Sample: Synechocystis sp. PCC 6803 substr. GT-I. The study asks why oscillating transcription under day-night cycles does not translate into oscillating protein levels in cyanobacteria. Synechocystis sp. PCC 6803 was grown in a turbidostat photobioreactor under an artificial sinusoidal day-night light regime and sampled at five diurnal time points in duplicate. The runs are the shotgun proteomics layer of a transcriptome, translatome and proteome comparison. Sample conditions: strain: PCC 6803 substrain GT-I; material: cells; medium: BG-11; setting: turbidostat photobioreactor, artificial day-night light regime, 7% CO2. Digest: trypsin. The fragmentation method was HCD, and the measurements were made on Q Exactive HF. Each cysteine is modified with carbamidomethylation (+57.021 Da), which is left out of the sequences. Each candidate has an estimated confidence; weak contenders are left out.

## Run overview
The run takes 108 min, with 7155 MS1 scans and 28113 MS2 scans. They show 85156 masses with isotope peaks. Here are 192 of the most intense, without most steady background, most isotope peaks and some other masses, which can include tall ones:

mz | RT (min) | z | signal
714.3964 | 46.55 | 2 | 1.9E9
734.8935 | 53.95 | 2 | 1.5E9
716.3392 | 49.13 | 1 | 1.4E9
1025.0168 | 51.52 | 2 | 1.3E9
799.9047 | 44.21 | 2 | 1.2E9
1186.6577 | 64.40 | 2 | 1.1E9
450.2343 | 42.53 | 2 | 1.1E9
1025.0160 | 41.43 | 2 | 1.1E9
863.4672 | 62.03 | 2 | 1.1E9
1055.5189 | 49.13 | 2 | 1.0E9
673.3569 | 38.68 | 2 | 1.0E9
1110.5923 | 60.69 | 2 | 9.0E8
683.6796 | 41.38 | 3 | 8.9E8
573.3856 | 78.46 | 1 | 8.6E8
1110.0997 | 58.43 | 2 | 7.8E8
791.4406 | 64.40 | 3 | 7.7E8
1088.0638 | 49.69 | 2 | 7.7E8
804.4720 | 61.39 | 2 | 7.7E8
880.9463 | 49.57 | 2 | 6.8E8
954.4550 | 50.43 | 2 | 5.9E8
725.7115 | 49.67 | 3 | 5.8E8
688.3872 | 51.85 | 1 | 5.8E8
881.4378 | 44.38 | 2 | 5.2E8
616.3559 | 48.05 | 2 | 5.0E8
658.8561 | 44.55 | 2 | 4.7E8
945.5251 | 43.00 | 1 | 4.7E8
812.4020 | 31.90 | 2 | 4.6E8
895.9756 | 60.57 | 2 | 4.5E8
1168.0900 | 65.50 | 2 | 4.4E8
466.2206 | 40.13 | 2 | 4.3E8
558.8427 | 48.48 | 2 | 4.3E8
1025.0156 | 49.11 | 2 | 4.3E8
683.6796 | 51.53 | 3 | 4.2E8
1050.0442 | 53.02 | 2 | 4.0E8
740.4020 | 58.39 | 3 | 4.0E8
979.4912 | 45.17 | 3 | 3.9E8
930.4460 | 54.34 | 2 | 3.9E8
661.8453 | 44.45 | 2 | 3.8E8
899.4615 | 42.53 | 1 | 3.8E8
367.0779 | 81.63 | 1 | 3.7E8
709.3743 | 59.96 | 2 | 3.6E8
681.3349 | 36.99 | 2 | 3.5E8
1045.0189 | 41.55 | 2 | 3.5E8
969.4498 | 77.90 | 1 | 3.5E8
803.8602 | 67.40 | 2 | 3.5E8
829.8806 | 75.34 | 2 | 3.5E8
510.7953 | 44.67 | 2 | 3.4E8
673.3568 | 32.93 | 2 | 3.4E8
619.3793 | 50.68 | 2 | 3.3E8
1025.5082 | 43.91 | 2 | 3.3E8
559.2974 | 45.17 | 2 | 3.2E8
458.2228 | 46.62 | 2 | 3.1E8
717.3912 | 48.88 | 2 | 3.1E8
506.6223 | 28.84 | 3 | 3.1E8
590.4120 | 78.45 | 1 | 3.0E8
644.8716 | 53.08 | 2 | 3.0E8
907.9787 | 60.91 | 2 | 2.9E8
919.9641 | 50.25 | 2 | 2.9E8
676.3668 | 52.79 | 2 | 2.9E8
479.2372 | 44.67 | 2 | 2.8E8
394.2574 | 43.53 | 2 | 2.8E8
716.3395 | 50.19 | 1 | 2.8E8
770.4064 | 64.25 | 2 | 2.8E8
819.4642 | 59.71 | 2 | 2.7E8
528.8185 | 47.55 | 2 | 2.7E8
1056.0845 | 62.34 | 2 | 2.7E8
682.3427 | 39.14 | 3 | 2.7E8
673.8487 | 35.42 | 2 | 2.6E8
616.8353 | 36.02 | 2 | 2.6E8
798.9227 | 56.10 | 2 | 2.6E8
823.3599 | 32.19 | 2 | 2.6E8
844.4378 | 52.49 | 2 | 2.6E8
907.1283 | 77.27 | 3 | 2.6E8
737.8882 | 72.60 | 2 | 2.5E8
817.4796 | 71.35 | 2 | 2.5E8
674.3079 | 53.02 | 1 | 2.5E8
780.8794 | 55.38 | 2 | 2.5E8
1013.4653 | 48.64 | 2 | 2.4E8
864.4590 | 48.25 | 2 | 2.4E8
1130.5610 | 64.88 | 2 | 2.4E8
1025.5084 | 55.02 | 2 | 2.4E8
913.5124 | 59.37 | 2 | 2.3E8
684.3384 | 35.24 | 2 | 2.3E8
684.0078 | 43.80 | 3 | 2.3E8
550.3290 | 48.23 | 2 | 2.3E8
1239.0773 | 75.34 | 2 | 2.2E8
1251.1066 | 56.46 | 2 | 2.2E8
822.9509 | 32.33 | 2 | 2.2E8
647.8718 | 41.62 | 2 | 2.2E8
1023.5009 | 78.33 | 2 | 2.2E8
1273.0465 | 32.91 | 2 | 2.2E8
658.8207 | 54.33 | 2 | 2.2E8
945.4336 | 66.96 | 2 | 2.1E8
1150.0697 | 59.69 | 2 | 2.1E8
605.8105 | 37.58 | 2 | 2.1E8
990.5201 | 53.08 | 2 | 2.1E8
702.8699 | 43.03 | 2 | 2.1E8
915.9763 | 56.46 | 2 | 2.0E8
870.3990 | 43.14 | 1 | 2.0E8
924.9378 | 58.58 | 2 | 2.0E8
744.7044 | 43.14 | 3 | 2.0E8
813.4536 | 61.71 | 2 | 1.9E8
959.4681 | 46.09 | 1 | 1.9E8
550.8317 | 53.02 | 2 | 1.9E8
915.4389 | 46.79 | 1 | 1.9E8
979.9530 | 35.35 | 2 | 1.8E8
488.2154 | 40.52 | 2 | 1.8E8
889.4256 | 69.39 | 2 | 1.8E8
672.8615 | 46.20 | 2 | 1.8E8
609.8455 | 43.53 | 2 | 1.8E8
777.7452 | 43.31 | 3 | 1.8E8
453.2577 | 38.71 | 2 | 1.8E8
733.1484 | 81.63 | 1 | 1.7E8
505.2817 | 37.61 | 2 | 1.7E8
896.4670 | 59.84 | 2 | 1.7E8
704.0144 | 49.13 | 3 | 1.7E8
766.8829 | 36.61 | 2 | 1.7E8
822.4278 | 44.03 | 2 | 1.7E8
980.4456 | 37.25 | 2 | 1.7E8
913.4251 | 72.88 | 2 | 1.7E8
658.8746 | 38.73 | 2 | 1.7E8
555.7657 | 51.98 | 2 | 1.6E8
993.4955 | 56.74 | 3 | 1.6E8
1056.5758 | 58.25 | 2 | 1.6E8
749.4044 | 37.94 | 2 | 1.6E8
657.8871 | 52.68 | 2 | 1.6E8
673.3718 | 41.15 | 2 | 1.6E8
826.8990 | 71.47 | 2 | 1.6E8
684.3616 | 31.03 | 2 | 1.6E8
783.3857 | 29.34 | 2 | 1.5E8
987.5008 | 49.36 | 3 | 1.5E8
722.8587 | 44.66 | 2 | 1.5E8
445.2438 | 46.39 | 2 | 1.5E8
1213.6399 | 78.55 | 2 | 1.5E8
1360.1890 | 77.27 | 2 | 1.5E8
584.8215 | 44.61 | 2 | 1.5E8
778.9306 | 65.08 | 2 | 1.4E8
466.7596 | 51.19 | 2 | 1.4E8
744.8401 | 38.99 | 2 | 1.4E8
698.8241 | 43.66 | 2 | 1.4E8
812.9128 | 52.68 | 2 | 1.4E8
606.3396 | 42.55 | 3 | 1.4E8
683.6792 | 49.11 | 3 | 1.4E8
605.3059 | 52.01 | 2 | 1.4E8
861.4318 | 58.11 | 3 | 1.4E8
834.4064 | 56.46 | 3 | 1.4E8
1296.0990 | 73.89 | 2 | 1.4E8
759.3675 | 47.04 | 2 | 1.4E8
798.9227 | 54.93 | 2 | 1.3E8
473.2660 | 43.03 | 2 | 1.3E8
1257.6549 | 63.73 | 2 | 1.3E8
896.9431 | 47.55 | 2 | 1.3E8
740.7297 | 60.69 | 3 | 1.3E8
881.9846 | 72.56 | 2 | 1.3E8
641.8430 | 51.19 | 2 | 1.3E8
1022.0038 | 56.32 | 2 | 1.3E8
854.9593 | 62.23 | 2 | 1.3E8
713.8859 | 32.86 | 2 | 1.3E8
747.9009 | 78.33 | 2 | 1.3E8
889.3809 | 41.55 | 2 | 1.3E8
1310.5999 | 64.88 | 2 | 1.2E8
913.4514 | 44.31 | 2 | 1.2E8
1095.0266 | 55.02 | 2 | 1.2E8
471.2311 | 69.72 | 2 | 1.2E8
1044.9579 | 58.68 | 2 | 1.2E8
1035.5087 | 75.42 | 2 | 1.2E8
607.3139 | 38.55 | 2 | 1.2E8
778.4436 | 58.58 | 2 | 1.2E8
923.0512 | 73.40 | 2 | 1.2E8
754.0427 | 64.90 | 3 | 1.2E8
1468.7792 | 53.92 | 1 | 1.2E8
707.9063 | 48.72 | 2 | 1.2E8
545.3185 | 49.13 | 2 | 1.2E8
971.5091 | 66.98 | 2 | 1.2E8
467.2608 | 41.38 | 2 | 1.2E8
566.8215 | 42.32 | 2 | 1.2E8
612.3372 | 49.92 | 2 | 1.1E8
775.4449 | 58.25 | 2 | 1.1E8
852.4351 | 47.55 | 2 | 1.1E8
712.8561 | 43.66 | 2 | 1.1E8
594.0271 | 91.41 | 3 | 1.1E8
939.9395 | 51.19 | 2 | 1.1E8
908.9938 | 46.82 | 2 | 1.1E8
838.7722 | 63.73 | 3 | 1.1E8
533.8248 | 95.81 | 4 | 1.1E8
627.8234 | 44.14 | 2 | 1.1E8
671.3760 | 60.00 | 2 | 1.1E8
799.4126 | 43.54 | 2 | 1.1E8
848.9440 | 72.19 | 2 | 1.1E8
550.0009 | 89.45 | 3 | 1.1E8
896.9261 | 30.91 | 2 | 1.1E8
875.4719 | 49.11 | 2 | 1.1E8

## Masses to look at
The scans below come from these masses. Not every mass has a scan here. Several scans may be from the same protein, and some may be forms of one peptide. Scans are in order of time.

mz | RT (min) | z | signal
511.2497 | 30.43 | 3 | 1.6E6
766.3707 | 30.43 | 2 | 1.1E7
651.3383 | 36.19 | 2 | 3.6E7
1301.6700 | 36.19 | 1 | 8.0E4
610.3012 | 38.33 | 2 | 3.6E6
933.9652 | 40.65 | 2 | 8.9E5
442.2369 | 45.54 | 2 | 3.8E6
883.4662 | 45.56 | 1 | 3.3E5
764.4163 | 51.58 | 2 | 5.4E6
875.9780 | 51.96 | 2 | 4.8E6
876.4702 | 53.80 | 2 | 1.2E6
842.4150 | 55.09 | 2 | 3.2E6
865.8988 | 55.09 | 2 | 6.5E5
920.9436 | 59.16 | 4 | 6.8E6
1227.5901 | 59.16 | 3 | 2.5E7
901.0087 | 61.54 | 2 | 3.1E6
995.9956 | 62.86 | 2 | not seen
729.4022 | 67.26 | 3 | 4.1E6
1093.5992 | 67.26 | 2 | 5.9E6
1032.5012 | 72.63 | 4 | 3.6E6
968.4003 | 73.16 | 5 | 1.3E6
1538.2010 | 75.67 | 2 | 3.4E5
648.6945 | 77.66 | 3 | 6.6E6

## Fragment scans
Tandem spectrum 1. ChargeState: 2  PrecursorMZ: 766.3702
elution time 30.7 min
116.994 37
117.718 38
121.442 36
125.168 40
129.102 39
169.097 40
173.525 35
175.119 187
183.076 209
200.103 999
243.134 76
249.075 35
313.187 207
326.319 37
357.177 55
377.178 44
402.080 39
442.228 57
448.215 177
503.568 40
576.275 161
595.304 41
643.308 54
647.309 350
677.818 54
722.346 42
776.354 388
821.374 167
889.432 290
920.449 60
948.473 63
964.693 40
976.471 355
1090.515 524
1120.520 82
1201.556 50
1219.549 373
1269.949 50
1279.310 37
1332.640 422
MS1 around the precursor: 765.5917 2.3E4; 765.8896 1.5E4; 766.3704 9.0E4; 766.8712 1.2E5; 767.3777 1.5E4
Putative IDs:
#1 AQLENSLEAQASDR, firm
Source protein: NAD(P)H-quinone oxidoreductase subunit O (ndhO, P74771)
Fragment matches:
* 175.119 = y1
* 183.076 = b2-NH3
* 200.103 = b2
* 243.134 = int. LE
* 313.187 = b3
* 357.177 = int. LEN
* 377.178 = y3
* 442.228 = b4
* 448.215 = y4
* 576.275 = y5
* 643.308 = b6
* 647.309 = y6
* 722.346 = y13-NH3^2+
* 776.354 = y7
* 889.432 = y8
* 976.471 = y9
* 1090.515 = y10
* 1201.556 = y11-H2O
* 1219.549 = y11
* 1332.640 = y12

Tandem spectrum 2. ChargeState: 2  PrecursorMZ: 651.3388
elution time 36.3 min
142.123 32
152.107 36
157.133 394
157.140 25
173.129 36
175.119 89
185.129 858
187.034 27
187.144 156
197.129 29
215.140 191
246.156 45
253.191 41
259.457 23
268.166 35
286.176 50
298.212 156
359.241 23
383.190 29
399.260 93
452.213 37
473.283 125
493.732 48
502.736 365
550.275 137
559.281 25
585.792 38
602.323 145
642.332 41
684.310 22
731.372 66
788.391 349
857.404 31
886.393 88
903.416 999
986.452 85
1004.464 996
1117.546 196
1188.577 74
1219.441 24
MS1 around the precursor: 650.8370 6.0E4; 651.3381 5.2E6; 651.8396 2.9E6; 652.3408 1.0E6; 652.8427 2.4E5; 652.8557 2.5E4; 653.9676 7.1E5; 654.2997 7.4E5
Putative IDs:
#1 LALTN(deam)GEENLAR, firm
Source protein: Membrane-associated protein Vipp1 (vipp1, Q55707)
Fragment matches:
* 157.133 = a2
* 175.119 = y1
* 185.129 = b2
* 187.144 = int. LT-CO
* 197.129 = int. LT-H2O
* 215.140 = int. LT
* 246.156 = y2
* 268.166 = int. ALT-H2O
* 286.176 = int. ALT
* 298.212 = b3
* 359.241 = y3
* 399.260 = b4
* 452.213 = y8^2+
* 473.283 = y4
* 493.732 = y9-H2O^2+
* 502.736 = y9^2+
* 550.275 = y10-H2O^2+
* 559.281 = y10^2+
* 585.792 = y11-H2O^2+
* 602.323 = y5
* 642.332 = precursor-H2O^2+
* 731.372 = y6
* 788.391 = y7
* 886.393 = y8-NH3
* 903.416 = y8
* 986.452 = y9-H2O
* 1004.464 = y9
* 1117.546 = y10
* 1188.577 = y11

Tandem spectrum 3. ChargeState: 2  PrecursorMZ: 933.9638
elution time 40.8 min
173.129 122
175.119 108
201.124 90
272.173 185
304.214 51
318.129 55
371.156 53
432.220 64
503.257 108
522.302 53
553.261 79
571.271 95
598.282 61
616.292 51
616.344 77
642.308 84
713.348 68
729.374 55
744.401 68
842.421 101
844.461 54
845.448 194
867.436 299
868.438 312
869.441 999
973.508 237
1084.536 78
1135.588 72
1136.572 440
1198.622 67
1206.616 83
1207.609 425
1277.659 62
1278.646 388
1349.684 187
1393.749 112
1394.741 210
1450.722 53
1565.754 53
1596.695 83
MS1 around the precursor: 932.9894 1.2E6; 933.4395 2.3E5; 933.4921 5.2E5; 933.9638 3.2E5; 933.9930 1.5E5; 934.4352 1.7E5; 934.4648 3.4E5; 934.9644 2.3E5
Putative IDs:
#1 SLTDTAAAYQTQLAQQ(deam)R, tentative
#2 SLTDTAAAYQTQLAQ(deam)QR, tentative
Source protein: Membrane-associated protein Vipp1 (vipp1, Q55707)
Fragment matches for the first candidate:
* 173.129 = a2
* 175.119 = y1
* 201.124 = b2
* 318.129 = int. TDT
* 432.220 = y3
* 503.257 = y4
* 571.271 = b6-H2O
* 616.344 = y5
* 642.308 = b7-H2O
* 713.348 = b8-H2O
* 744.401 = y6
* 845.448 = y7
* 973.508 = y8
* 1136.572 = y9
* 1207.609 = y10
* 1278.646 = y11
* 1349.684 = y12
* 1450.722 = y13
* 1565.754 = y14

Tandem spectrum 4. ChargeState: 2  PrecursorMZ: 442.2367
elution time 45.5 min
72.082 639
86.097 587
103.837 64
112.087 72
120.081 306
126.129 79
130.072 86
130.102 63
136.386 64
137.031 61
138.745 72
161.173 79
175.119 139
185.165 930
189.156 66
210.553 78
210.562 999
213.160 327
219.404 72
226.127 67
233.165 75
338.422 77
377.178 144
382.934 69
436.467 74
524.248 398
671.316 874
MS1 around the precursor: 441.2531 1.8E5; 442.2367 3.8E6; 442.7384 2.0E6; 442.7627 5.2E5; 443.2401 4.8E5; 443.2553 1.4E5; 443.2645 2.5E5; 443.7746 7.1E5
Putative IDs:
#1 VLFFSDR, firm
Source protein: DNA gyrase subunit A (gyrA, Q55738)
Fragment matches:
* 72.082 = imm V
* 86.097 = imm L/I
* 112.087 = imm R-NH3
* 120.081 = imm F
* 175.119 = y1
* 185.165 = a2
* 213.160 = b2
* 377.178 = y3
* 524.248 = y4
* 671.316 = y5

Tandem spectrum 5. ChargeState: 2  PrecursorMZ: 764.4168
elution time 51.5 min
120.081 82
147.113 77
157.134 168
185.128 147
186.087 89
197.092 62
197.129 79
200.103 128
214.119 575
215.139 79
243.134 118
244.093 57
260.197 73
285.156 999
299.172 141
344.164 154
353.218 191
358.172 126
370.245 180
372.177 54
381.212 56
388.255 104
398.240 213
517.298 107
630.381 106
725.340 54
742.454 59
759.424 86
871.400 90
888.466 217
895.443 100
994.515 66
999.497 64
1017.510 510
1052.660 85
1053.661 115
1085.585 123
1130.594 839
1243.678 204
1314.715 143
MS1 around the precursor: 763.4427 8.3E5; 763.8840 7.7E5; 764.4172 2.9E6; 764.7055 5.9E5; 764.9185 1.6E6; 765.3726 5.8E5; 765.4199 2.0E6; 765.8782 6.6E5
Putative IDs:
#1 VNAIIEEELEQIK, firm
Source protein: DNA gyrase subunit A (gyrA, Q55738)
Fragment matches:
* 147.113 = y1
* 157.134 = int. AI-CO
* 185.128 = int. AI
* 186.087 = int. NA
* 197.092 = b2-NH3
* 214.119 = b2
* 215.139 = int. IE-CO
* 243.134 = int. IE
* 260.197 = y2
* 285.156 = b3
* 299.172 = int. NAI
* 370.245 = y3-H2O
* 372.177 = int. IEE
* 381.212 = b4-NH3
* 388.255 = y3
* 398.240 = b4
* 517.298 = y4
* 630.381 = y5
* 759.424 = y6
* 888.466 = y7
* 994.515 = b9-NH3
* 999.497 = y8-H2O
* 1017.510 = y8
* 1130.594 = y9
* 1243.678 = y10
* 1314.715 = y11

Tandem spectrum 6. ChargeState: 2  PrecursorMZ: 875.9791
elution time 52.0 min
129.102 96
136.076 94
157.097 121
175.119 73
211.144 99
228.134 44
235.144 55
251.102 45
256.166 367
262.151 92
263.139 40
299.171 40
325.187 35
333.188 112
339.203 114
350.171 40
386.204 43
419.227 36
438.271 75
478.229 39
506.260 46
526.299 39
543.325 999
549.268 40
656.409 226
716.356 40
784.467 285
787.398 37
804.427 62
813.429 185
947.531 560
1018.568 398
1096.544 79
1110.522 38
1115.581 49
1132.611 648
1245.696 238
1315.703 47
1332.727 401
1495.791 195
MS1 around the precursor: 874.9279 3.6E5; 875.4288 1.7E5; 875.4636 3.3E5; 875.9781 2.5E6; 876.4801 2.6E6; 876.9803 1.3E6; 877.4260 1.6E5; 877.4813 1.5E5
Putative IDs:
#1 GVVYSLNAYQIPIASR, firm
Source protein: DNA gyrase subunit A (gyrA, Q55738)
Fragment matches:
* 129.102 = a2
* 136.076 = imm Y
* 157.097 = b2
* 175.119 = y1
* 211.144 = int. IP
* 228.134 = int. LN
* 235.144 = int. VY-CO
* 251.102 = int. YS
* 256.166 = b3
* 262.151 = y2
* 263.139 = int. VY
* 299.171 = int. LNA
* 333.188 = y3
* 339.203 = int. QIP
* 350.171 = int. VYS
* 386.204 = int. SLNA
* 419.227 = b4
* 478.229 = int. YSLN
* 506.260 = b5
* 526.299 = y5-NH3
* 543.325 = y5
* 656.409 = y6
* 716.356 = b7-NH3
* 784.467 = y7
* 787.398 = b8-NH3
* 804.427 = b8
* 947.531 = y8
* 1018.568 = y9
* 1115.581 = y10-NH3
* 1132.611 = y10
* 1245.696 = y11
* 1315.703 = y12-NH3
* 1332.727 = y12
* 1495.791 = y13

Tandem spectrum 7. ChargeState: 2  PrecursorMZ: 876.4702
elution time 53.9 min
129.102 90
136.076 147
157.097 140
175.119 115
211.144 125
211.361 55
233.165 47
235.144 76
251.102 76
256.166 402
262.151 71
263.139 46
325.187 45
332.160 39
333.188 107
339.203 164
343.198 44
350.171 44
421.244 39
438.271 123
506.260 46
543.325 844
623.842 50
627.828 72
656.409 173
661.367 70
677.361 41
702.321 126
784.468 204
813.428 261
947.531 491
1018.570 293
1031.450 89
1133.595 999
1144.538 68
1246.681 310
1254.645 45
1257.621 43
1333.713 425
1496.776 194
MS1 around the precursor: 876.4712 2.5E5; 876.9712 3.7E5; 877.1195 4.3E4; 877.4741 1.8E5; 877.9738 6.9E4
Against scan 6, this peptide measures about 0.98 Da heavier. Recurring here: that scan's y1, y2, y3, y5, y6, y7, y8 and y9. Moved by the same mass: that scan's y10 to 1133.595, y11 to 1246.681, y12 to 1333.713, y13 to 1496.776.
Putative IDs:
#1 GVVYSLN(deam)AYQIPIASR, firm
Source protein: DNA gyrase subunit A (gyrA, Q55738)
Fragment matches:
* 129.102 = a2
* 136.076 = imm Y
* 157.097 = b2
* 175.119 = y1
* 211.144 = int. IP
* 235.144 = int. VY-CO
* 251.102 = int. YS
* 256.166 = b3
* 262.151 = y2
* 263.139 = int. VY
* 332.160 = int. VYS-H2O
* 333.188 = y3
* 339.203 = int. QIP
* 350.171 = int. VYS
* 506.260 = b5
* 543.325 = y5
* 623.842 = y11^2+
* 656.409 = y6
* 784.468 = y7
* 947.531 = y8
* 1018.570 = y9
* 1133.595 = y10
* 1246.681 = y11
* 1333.713 = y12
* 1496.776 = y13

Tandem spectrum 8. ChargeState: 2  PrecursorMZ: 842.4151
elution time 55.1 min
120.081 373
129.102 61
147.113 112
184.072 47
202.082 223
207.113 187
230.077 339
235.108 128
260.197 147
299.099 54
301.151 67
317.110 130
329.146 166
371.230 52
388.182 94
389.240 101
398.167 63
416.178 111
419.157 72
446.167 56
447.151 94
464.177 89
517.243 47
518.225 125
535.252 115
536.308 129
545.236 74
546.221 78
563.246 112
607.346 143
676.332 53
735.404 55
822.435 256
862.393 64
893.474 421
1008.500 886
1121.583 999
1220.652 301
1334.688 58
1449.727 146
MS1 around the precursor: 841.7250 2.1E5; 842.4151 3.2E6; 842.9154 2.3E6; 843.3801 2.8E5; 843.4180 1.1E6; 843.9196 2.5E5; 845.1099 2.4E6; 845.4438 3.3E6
Putative IDs:
#1 FSN(deam)NVLDASQAFELK, good
Source protein: oligopeptidase A (prlC, P74571)
Fragment matches:
* 120.081 = imm F
* 129.102 = y1-H2O
* 147.113 = y1
* 202.082 = int. N(deam)N-CO
* 207.113 = a2
* 230.077 = int. N(deam)N
* 235.108 = b2
* 260.197 = y2
* 299.099 = int. SN(deam)N-H2O
* 317.110 = int. SN(deam)N
* 329.146 = int. N(deam)NV
* 371.230 = y3-H2O
* 389.240 = y3
* 416.178 = int. SN(deam)NV
* 446.167 = b4-H2O
* 447.151 = b4-NH3
* 464.177 = b4
* 535.252 = a5
* 536.308 = y4
* 545.236 = b5-H2O
* 546.221 = b5-NH3
* 563.246 = b5
* 607.346 = y5
* 676.332 = b6
* 735.404 = y6
* 822.435 = y7
* 862.393 = b8
* 893.474 = y8
* 1008.500 = y9
* 1121.583 = y10
* 1220.652 = y11
* 1334.688 = y12
* 1449.727 = y13

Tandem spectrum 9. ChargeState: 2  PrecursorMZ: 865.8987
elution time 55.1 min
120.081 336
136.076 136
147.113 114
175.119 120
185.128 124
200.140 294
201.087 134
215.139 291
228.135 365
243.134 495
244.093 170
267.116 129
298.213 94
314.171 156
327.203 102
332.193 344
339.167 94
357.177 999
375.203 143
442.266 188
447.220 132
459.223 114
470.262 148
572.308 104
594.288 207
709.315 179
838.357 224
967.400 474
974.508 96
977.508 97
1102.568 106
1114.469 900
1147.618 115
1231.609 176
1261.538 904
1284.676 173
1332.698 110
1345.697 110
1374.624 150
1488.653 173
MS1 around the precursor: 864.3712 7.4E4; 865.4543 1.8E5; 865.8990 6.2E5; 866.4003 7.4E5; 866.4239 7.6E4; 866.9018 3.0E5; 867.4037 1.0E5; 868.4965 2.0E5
Putative IDs:
#1 IENLFFEEDFDGQK, firm
Source protein: Slr7024 protein (slr7024, Q6ZEH4)
Fragment matches:
* 120.081 = imm F
* 147.113 = y1
* 200.140 = int. NL-CO
* 215.139 = a2
* 228.135 = int. NL
* 243.134 = b2
* 244.093 = int. EN
* 332.193 = y3
* 339.167 = b3-H2O
* 357.177 = b3
* 375.203 = int. NLF
* 442.266 = a4
* 447.220 = y4
* 470.262 = b4
* 594.288 = y5
* 709.315 = y6
* 838.357 = y7
* 967.400 = y8
* 1114.469 = y9
* 1261.538 = y10
* 1374.624 = y11
* 1488.653 = y12

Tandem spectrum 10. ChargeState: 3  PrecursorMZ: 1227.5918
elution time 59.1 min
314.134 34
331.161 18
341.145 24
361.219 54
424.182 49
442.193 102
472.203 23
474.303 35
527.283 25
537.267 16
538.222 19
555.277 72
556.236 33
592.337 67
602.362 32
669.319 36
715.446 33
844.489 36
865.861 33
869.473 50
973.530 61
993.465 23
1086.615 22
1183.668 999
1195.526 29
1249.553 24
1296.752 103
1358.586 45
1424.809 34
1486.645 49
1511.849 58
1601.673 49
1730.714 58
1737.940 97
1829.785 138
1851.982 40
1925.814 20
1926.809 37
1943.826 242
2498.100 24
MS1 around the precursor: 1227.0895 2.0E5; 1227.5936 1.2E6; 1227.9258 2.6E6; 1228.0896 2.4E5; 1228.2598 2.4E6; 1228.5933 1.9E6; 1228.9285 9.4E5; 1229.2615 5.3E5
Putative IDs:
#1 DLNELEAAHSDYQDEVNPESQIPIEELQLSVR, firm
Source protein: DNA-directed RNA polymerase subunit alpha (rpoA, P73297)
Fragment matches:
* 314.134 = int. PES
* 341.145 = int. NPE
* 361.219 = y3
* 442.193 = int. PESQ
* 472.203 = b4
* 474.303 = y4
* 555.277 = int. PESQI
* 592.337 = y10^2+
* 602.362 = y5
* 715.446 = y6
* 844.489 = y7
* 865.861 = b15^2+
* 869.473 = y15^2+
* 973.530 = y8
* 993.465 = b9
* 1086.615 = y9
* 1183.668 = y10
* 1195.526 = b11
* 1249.553 = b22^2+
* 1296.752 = y11
* 1358.586 = b12
* 1424.809 = y12
* 1486.645 = b13
* 1511.849 = y13
* 1601.673 = b14
* 1730.714 = b15
* 1737.940 = y15
* 1829.785 = b16
* 1851.982 = y16
* 1925.814 = b17-H2O
* 1926.809 = b17-NH3
* 1943.826 = b17
* 2498.100 = b22

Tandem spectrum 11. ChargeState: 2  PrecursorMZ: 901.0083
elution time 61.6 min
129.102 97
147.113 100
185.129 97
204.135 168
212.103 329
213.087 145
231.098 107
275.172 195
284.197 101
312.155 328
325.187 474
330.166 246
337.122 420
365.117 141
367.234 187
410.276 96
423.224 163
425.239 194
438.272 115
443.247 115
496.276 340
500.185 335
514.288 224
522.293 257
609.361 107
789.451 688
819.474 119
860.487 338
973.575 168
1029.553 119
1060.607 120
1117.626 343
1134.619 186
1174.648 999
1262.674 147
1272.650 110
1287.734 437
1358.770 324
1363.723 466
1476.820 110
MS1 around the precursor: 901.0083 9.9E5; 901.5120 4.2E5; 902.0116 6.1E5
Putative IDs:
#1 ETVLALGGSLAPAVVFEK, firm
Source protein: oligopeptidase A (prlC, P74571)
Fragment matches:
* 129.102 = y1-H2O
* 147.113 = y1
* 185.129 = int. LA
* 213.087 = b2-H2O
* 231.098 = b2
* 284.197 = int. VLA
* 312.155 = b3-H2O
* 330.166 = b3
* 367.234 = int. PAVV
* 423.224 = y3
* 425.239 = b4-H2O
* 443.247 = b4
* 496.276 = b5-H2O
* 514.288 = b5
* 522.293 = y4
* 609.361 = b6-H2O
* 789.451 = y7
* 860.487 = y8
* 973.575 = y9
* 1060.607 = y10
* 1117.626 = y11
* 1174.648 = y12
* 1287.734 = y13
* 1358.770 = y14

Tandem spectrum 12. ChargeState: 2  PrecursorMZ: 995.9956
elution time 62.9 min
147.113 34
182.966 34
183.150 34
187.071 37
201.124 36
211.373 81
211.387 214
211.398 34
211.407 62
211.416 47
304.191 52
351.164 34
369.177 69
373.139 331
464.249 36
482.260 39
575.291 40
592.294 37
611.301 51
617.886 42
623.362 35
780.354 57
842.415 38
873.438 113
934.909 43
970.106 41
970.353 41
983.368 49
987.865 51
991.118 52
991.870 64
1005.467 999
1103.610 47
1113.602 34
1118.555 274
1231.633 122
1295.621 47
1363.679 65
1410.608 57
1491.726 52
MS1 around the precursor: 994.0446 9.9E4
Putative IDs:
#1 EGLSLEMLLPQGMGSTEAK, good
Source protein: Sll1884 protein (sll1884, P74121)
Fragment matches:
* 147.113 = y1
* 187.071 = b2
* 201.124 = y2-NH3
* 369.177 = b4-H2O
* 482.260 = b5-H2O
* 592.294 = y6
* 611.301 = b6-H2O
* 780.354 = y8
* 873.438 = b8
* 1005.467 = y10
* 1118.555 = y11
* 1231.633 = y12
* 1491.726 = y14

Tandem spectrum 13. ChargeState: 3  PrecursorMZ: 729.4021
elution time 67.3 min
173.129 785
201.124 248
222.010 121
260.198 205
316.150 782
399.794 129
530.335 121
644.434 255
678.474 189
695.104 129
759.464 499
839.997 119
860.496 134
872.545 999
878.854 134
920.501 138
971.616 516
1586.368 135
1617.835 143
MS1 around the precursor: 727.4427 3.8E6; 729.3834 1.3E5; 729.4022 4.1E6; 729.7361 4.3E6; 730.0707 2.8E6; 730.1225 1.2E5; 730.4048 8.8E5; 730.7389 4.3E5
Putative IDs:
#1 SLDVSSELAANQVIDTIGILK, good
Source protein: Sll1239 protein (sll1239, P74001)
Fragment matches:
* 173.129 = a2
* 201.124 = b2
* 260.198 = y2
* 316.150 = b3
* 644.434 = y6
* 759.464 = y7
* 872.545 = y8
* 971.616 = y9

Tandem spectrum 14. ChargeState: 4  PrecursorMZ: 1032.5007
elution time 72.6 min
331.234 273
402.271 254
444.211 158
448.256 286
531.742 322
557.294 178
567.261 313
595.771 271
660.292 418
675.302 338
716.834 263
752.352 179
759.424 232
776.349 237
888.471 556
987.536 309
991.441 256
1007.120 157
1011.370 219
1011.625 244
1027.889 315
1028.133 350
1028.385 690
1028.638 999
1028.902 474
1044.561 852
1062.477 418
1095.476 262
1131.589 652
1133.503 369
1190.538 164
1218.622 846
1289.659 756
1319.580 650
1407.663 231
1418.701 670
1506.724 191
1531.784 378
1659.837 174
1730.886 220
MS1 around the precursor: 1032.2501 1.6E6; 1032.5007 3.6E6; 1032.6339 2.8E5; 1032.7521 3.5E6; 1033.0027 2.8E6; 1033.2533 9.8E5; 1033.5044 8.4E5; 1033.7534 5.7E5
Putative IDs:
#1 VLDM(ox)EATSQAAGELAGFGIENQFAQLEASSGVEDELAALK isolated at M+1, firm
Source protein: Membrane-associated protein Vipp1 (vipp1, Q55707)
Fragment matches:
* 331.234 = y3
* 402.271 = y4
* 557.294 = y11-H2O^2+
* 675.302 = b6
* 759.424 = y7
* 776.349 = b7
* 888.471 = y8
* 987.536 = y9
* 991.441 = b9
* 1044.561 = y10
* 1062.477 = b10
* 1131.589 = y11
* 1190.538 = b12
* 1218.622 = y12
* 1289.659 = y13
* 1319.580 = b13
* 1418.701 = y14
* 1531.784 = y15
* 1659.837 = y16
* 1730.886 = y17

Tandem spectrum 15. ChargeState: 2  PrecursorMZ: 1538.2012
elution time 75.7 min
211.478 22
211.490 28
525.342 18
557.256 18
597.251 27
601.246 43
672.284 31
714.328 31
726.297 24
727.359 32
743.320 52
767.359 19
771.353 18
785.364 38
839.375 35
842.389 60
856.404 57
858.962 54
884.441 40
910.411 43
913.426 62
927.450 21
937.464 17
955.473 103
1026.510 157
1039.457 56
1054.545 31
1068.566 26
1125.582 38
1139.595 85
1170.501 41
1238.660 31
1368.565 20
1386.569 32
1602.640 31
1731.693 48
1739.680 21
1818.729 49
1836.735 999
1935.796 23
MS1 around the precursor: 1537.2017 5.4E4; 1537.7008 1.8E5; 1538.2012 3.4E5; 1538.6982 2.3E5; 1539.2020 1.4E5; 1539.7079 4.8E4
Putative IDs:
#1 LDADDAIAAVALVPPSGEEELAEMSESEES isolated at M+1, good
Source protein: DNA gyrase subunit A (gyrA, Q55738)
Fragment matches:
* 597.251 = int. PPSGEE
* 601.246 = b6
* 714.328 = b7
* 767.359 = b8-H2O
* 785.364 = b8
* 856.404 = b9
* 937.464 = b10-H2O
* 955.473 = b10
* 1026.510 = b11
* 1139.595 = b12
* 1238.660 = b13
* 1739.680 = y16
* 1818.729 = y17-H2O
* 1836.735 = y17
* 1935.796 = y18

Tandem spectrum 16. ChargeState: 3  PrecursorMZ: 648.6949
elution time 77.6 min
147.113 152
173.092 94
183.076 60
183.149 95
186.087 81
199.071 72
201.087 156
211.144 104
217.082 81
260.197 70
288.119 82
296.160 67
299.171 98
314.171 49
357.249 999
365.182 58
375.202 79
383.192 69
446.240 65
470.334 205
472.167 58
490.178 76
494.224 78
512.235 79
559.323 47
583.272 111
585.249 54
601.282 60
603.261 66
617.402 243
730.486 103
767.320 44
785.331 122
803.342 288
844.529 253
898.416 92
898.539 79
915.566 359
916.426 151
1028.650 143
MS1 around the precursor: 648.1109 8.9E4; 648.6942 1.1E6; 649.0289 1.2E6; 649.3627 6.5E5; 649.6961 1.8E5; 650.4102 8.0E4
Putative IDs:
#1 EALSEASDIIANLFIPLK, firm
Source protein: DNA-directed RNA polymerase subunit alpha (rpoA, P73297)
Fragment matches:
* 147.113 = y1
* 173.092 = a2
* 183.076 = b2-H2O
* 183.149 = int. IP-CO
* 186.087 = int. AN
* 199.071 = int. SE-H2O
* 201.087 = b2
* 211.144 = int. IP
* 217.082 = int. SE
* 260.197 = y2
* 288.119 = int. SEA
* 296.160 = b3-H2O
* 299.171 = int. IAN
* 314.171 = b3
* 357.249 = y3
* 375.202 = int. NLF
* 383.192 = b4-H2O
* 446.240 = int. ANLF
* 470.334 = y4
* 512.235 = b5-H2O
* 583.272 = b6-H2O
* 601.282 = b6
* 617.402 = y5
* 730.486 = y6
* 785.331 = b8-H2O
* 803.342 = b8
* 844.529 = y7
* 898.416 = b9-H2O
* 898.539 = y8-NH3
* 915.566 = y8
* 916.426 = b9
* 1028.650 = y9

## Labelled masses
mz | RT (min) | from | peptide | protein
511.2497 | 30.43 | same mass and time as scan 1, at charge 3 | AQLENSLEAQASDR | ndhO
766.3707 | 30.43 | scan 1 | AQLENSLEAQASDR | ndhO
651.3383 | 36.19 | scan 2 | LALTN(deam)GEENLAR | vipp1
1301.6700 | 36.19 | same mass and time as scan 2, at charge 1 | LALTN(deam)GEENLAR | vipp1
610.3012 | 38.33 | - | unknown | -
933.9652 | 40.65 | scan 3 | SLTDTAAAYQTQLAQQ(deam)R (site uncertain) | vipp1
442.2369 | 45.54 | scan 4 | VLFFSDR | gyrA
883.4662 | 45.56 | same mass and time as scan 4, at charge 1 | VLFFSDR | gyrA
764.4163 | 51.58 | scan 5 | VNAIIEEELEQIK | gyrA
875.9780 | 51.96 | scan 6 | GVVYSLNAYQIPIASR | gyrA
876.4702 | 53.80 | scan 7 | GVVYSLN(deam)AYQIPIASR | gyrA
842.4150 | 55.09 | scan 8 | FSN(deam)NVLDASQAFELK | prlC
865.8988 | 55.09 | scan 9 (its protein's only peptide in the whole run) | IENLFFEEDFDGQK | Slr7024 protein (Q6ZEH4) (rests on one peptide)
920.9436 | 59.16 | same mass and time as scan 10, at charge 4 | DLNELEAAHSDYQDEVNPESQIPIEELQLSVR | rpoA
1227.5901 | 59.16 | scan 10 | DLNELEAAHSDYQDEVNPESQIPIEELQLSVR | rpoA
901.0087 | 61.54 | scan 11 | ETVLALGGSLAPAVVFEK | prlC
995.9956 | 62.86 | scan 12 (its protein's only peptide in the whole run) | EGLSLEMLLPQGMGSTEAK | Sll1884 protein (P74121) (rests on one peptide)
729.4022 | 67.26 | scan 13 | SLDVSSELAANQVIDTIGILK | Sll1239 protein (P74001)
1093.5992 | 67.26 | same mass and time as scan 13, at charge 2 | SLDVSSELAANQVIDTIGILK | Sll1239 protein (P74001)
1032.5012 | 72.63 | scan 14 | VLDM(ox)EATSQAAGELAGFGIENQFAQLEASSGVEDELAALK isolated at M+1 | vipp1
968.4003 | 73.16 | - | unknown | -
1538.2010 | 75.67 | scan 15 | LDADDAIAAVALVPPSGEEELAEMSESEES isolated at M+1 | gyrA
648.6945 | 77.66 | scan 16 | EALSEASDIIANLFIPLK | rpoA

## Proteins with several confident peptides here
- Scans 2, 3 and 14: 3 peptides of Membrane-associated protein Vipp1 (vipp1, Q55707). These scans cover residues 77-88, 96-112 and 175-214 of its 267 residues.
- Scans 4, 5, 6, 7 and 15: 4 peptides of DNA gyrase subunit A (gyrA, Q55738). These scans cover residues 468-480, 560-582 and 831-860 of its 860 residues.
- Scans 8 and 11: 2 peptides of oligopeptidase A (prlC, P74571). These scans cover residues 189-203 and 674-691 of its 713 residues.
- Scans 10 and 16: 2 peptides of DNA-directed RNA polymerase subunit alpha (rpoA, P73297). These scans cover residues 208-257 of its 314 residues.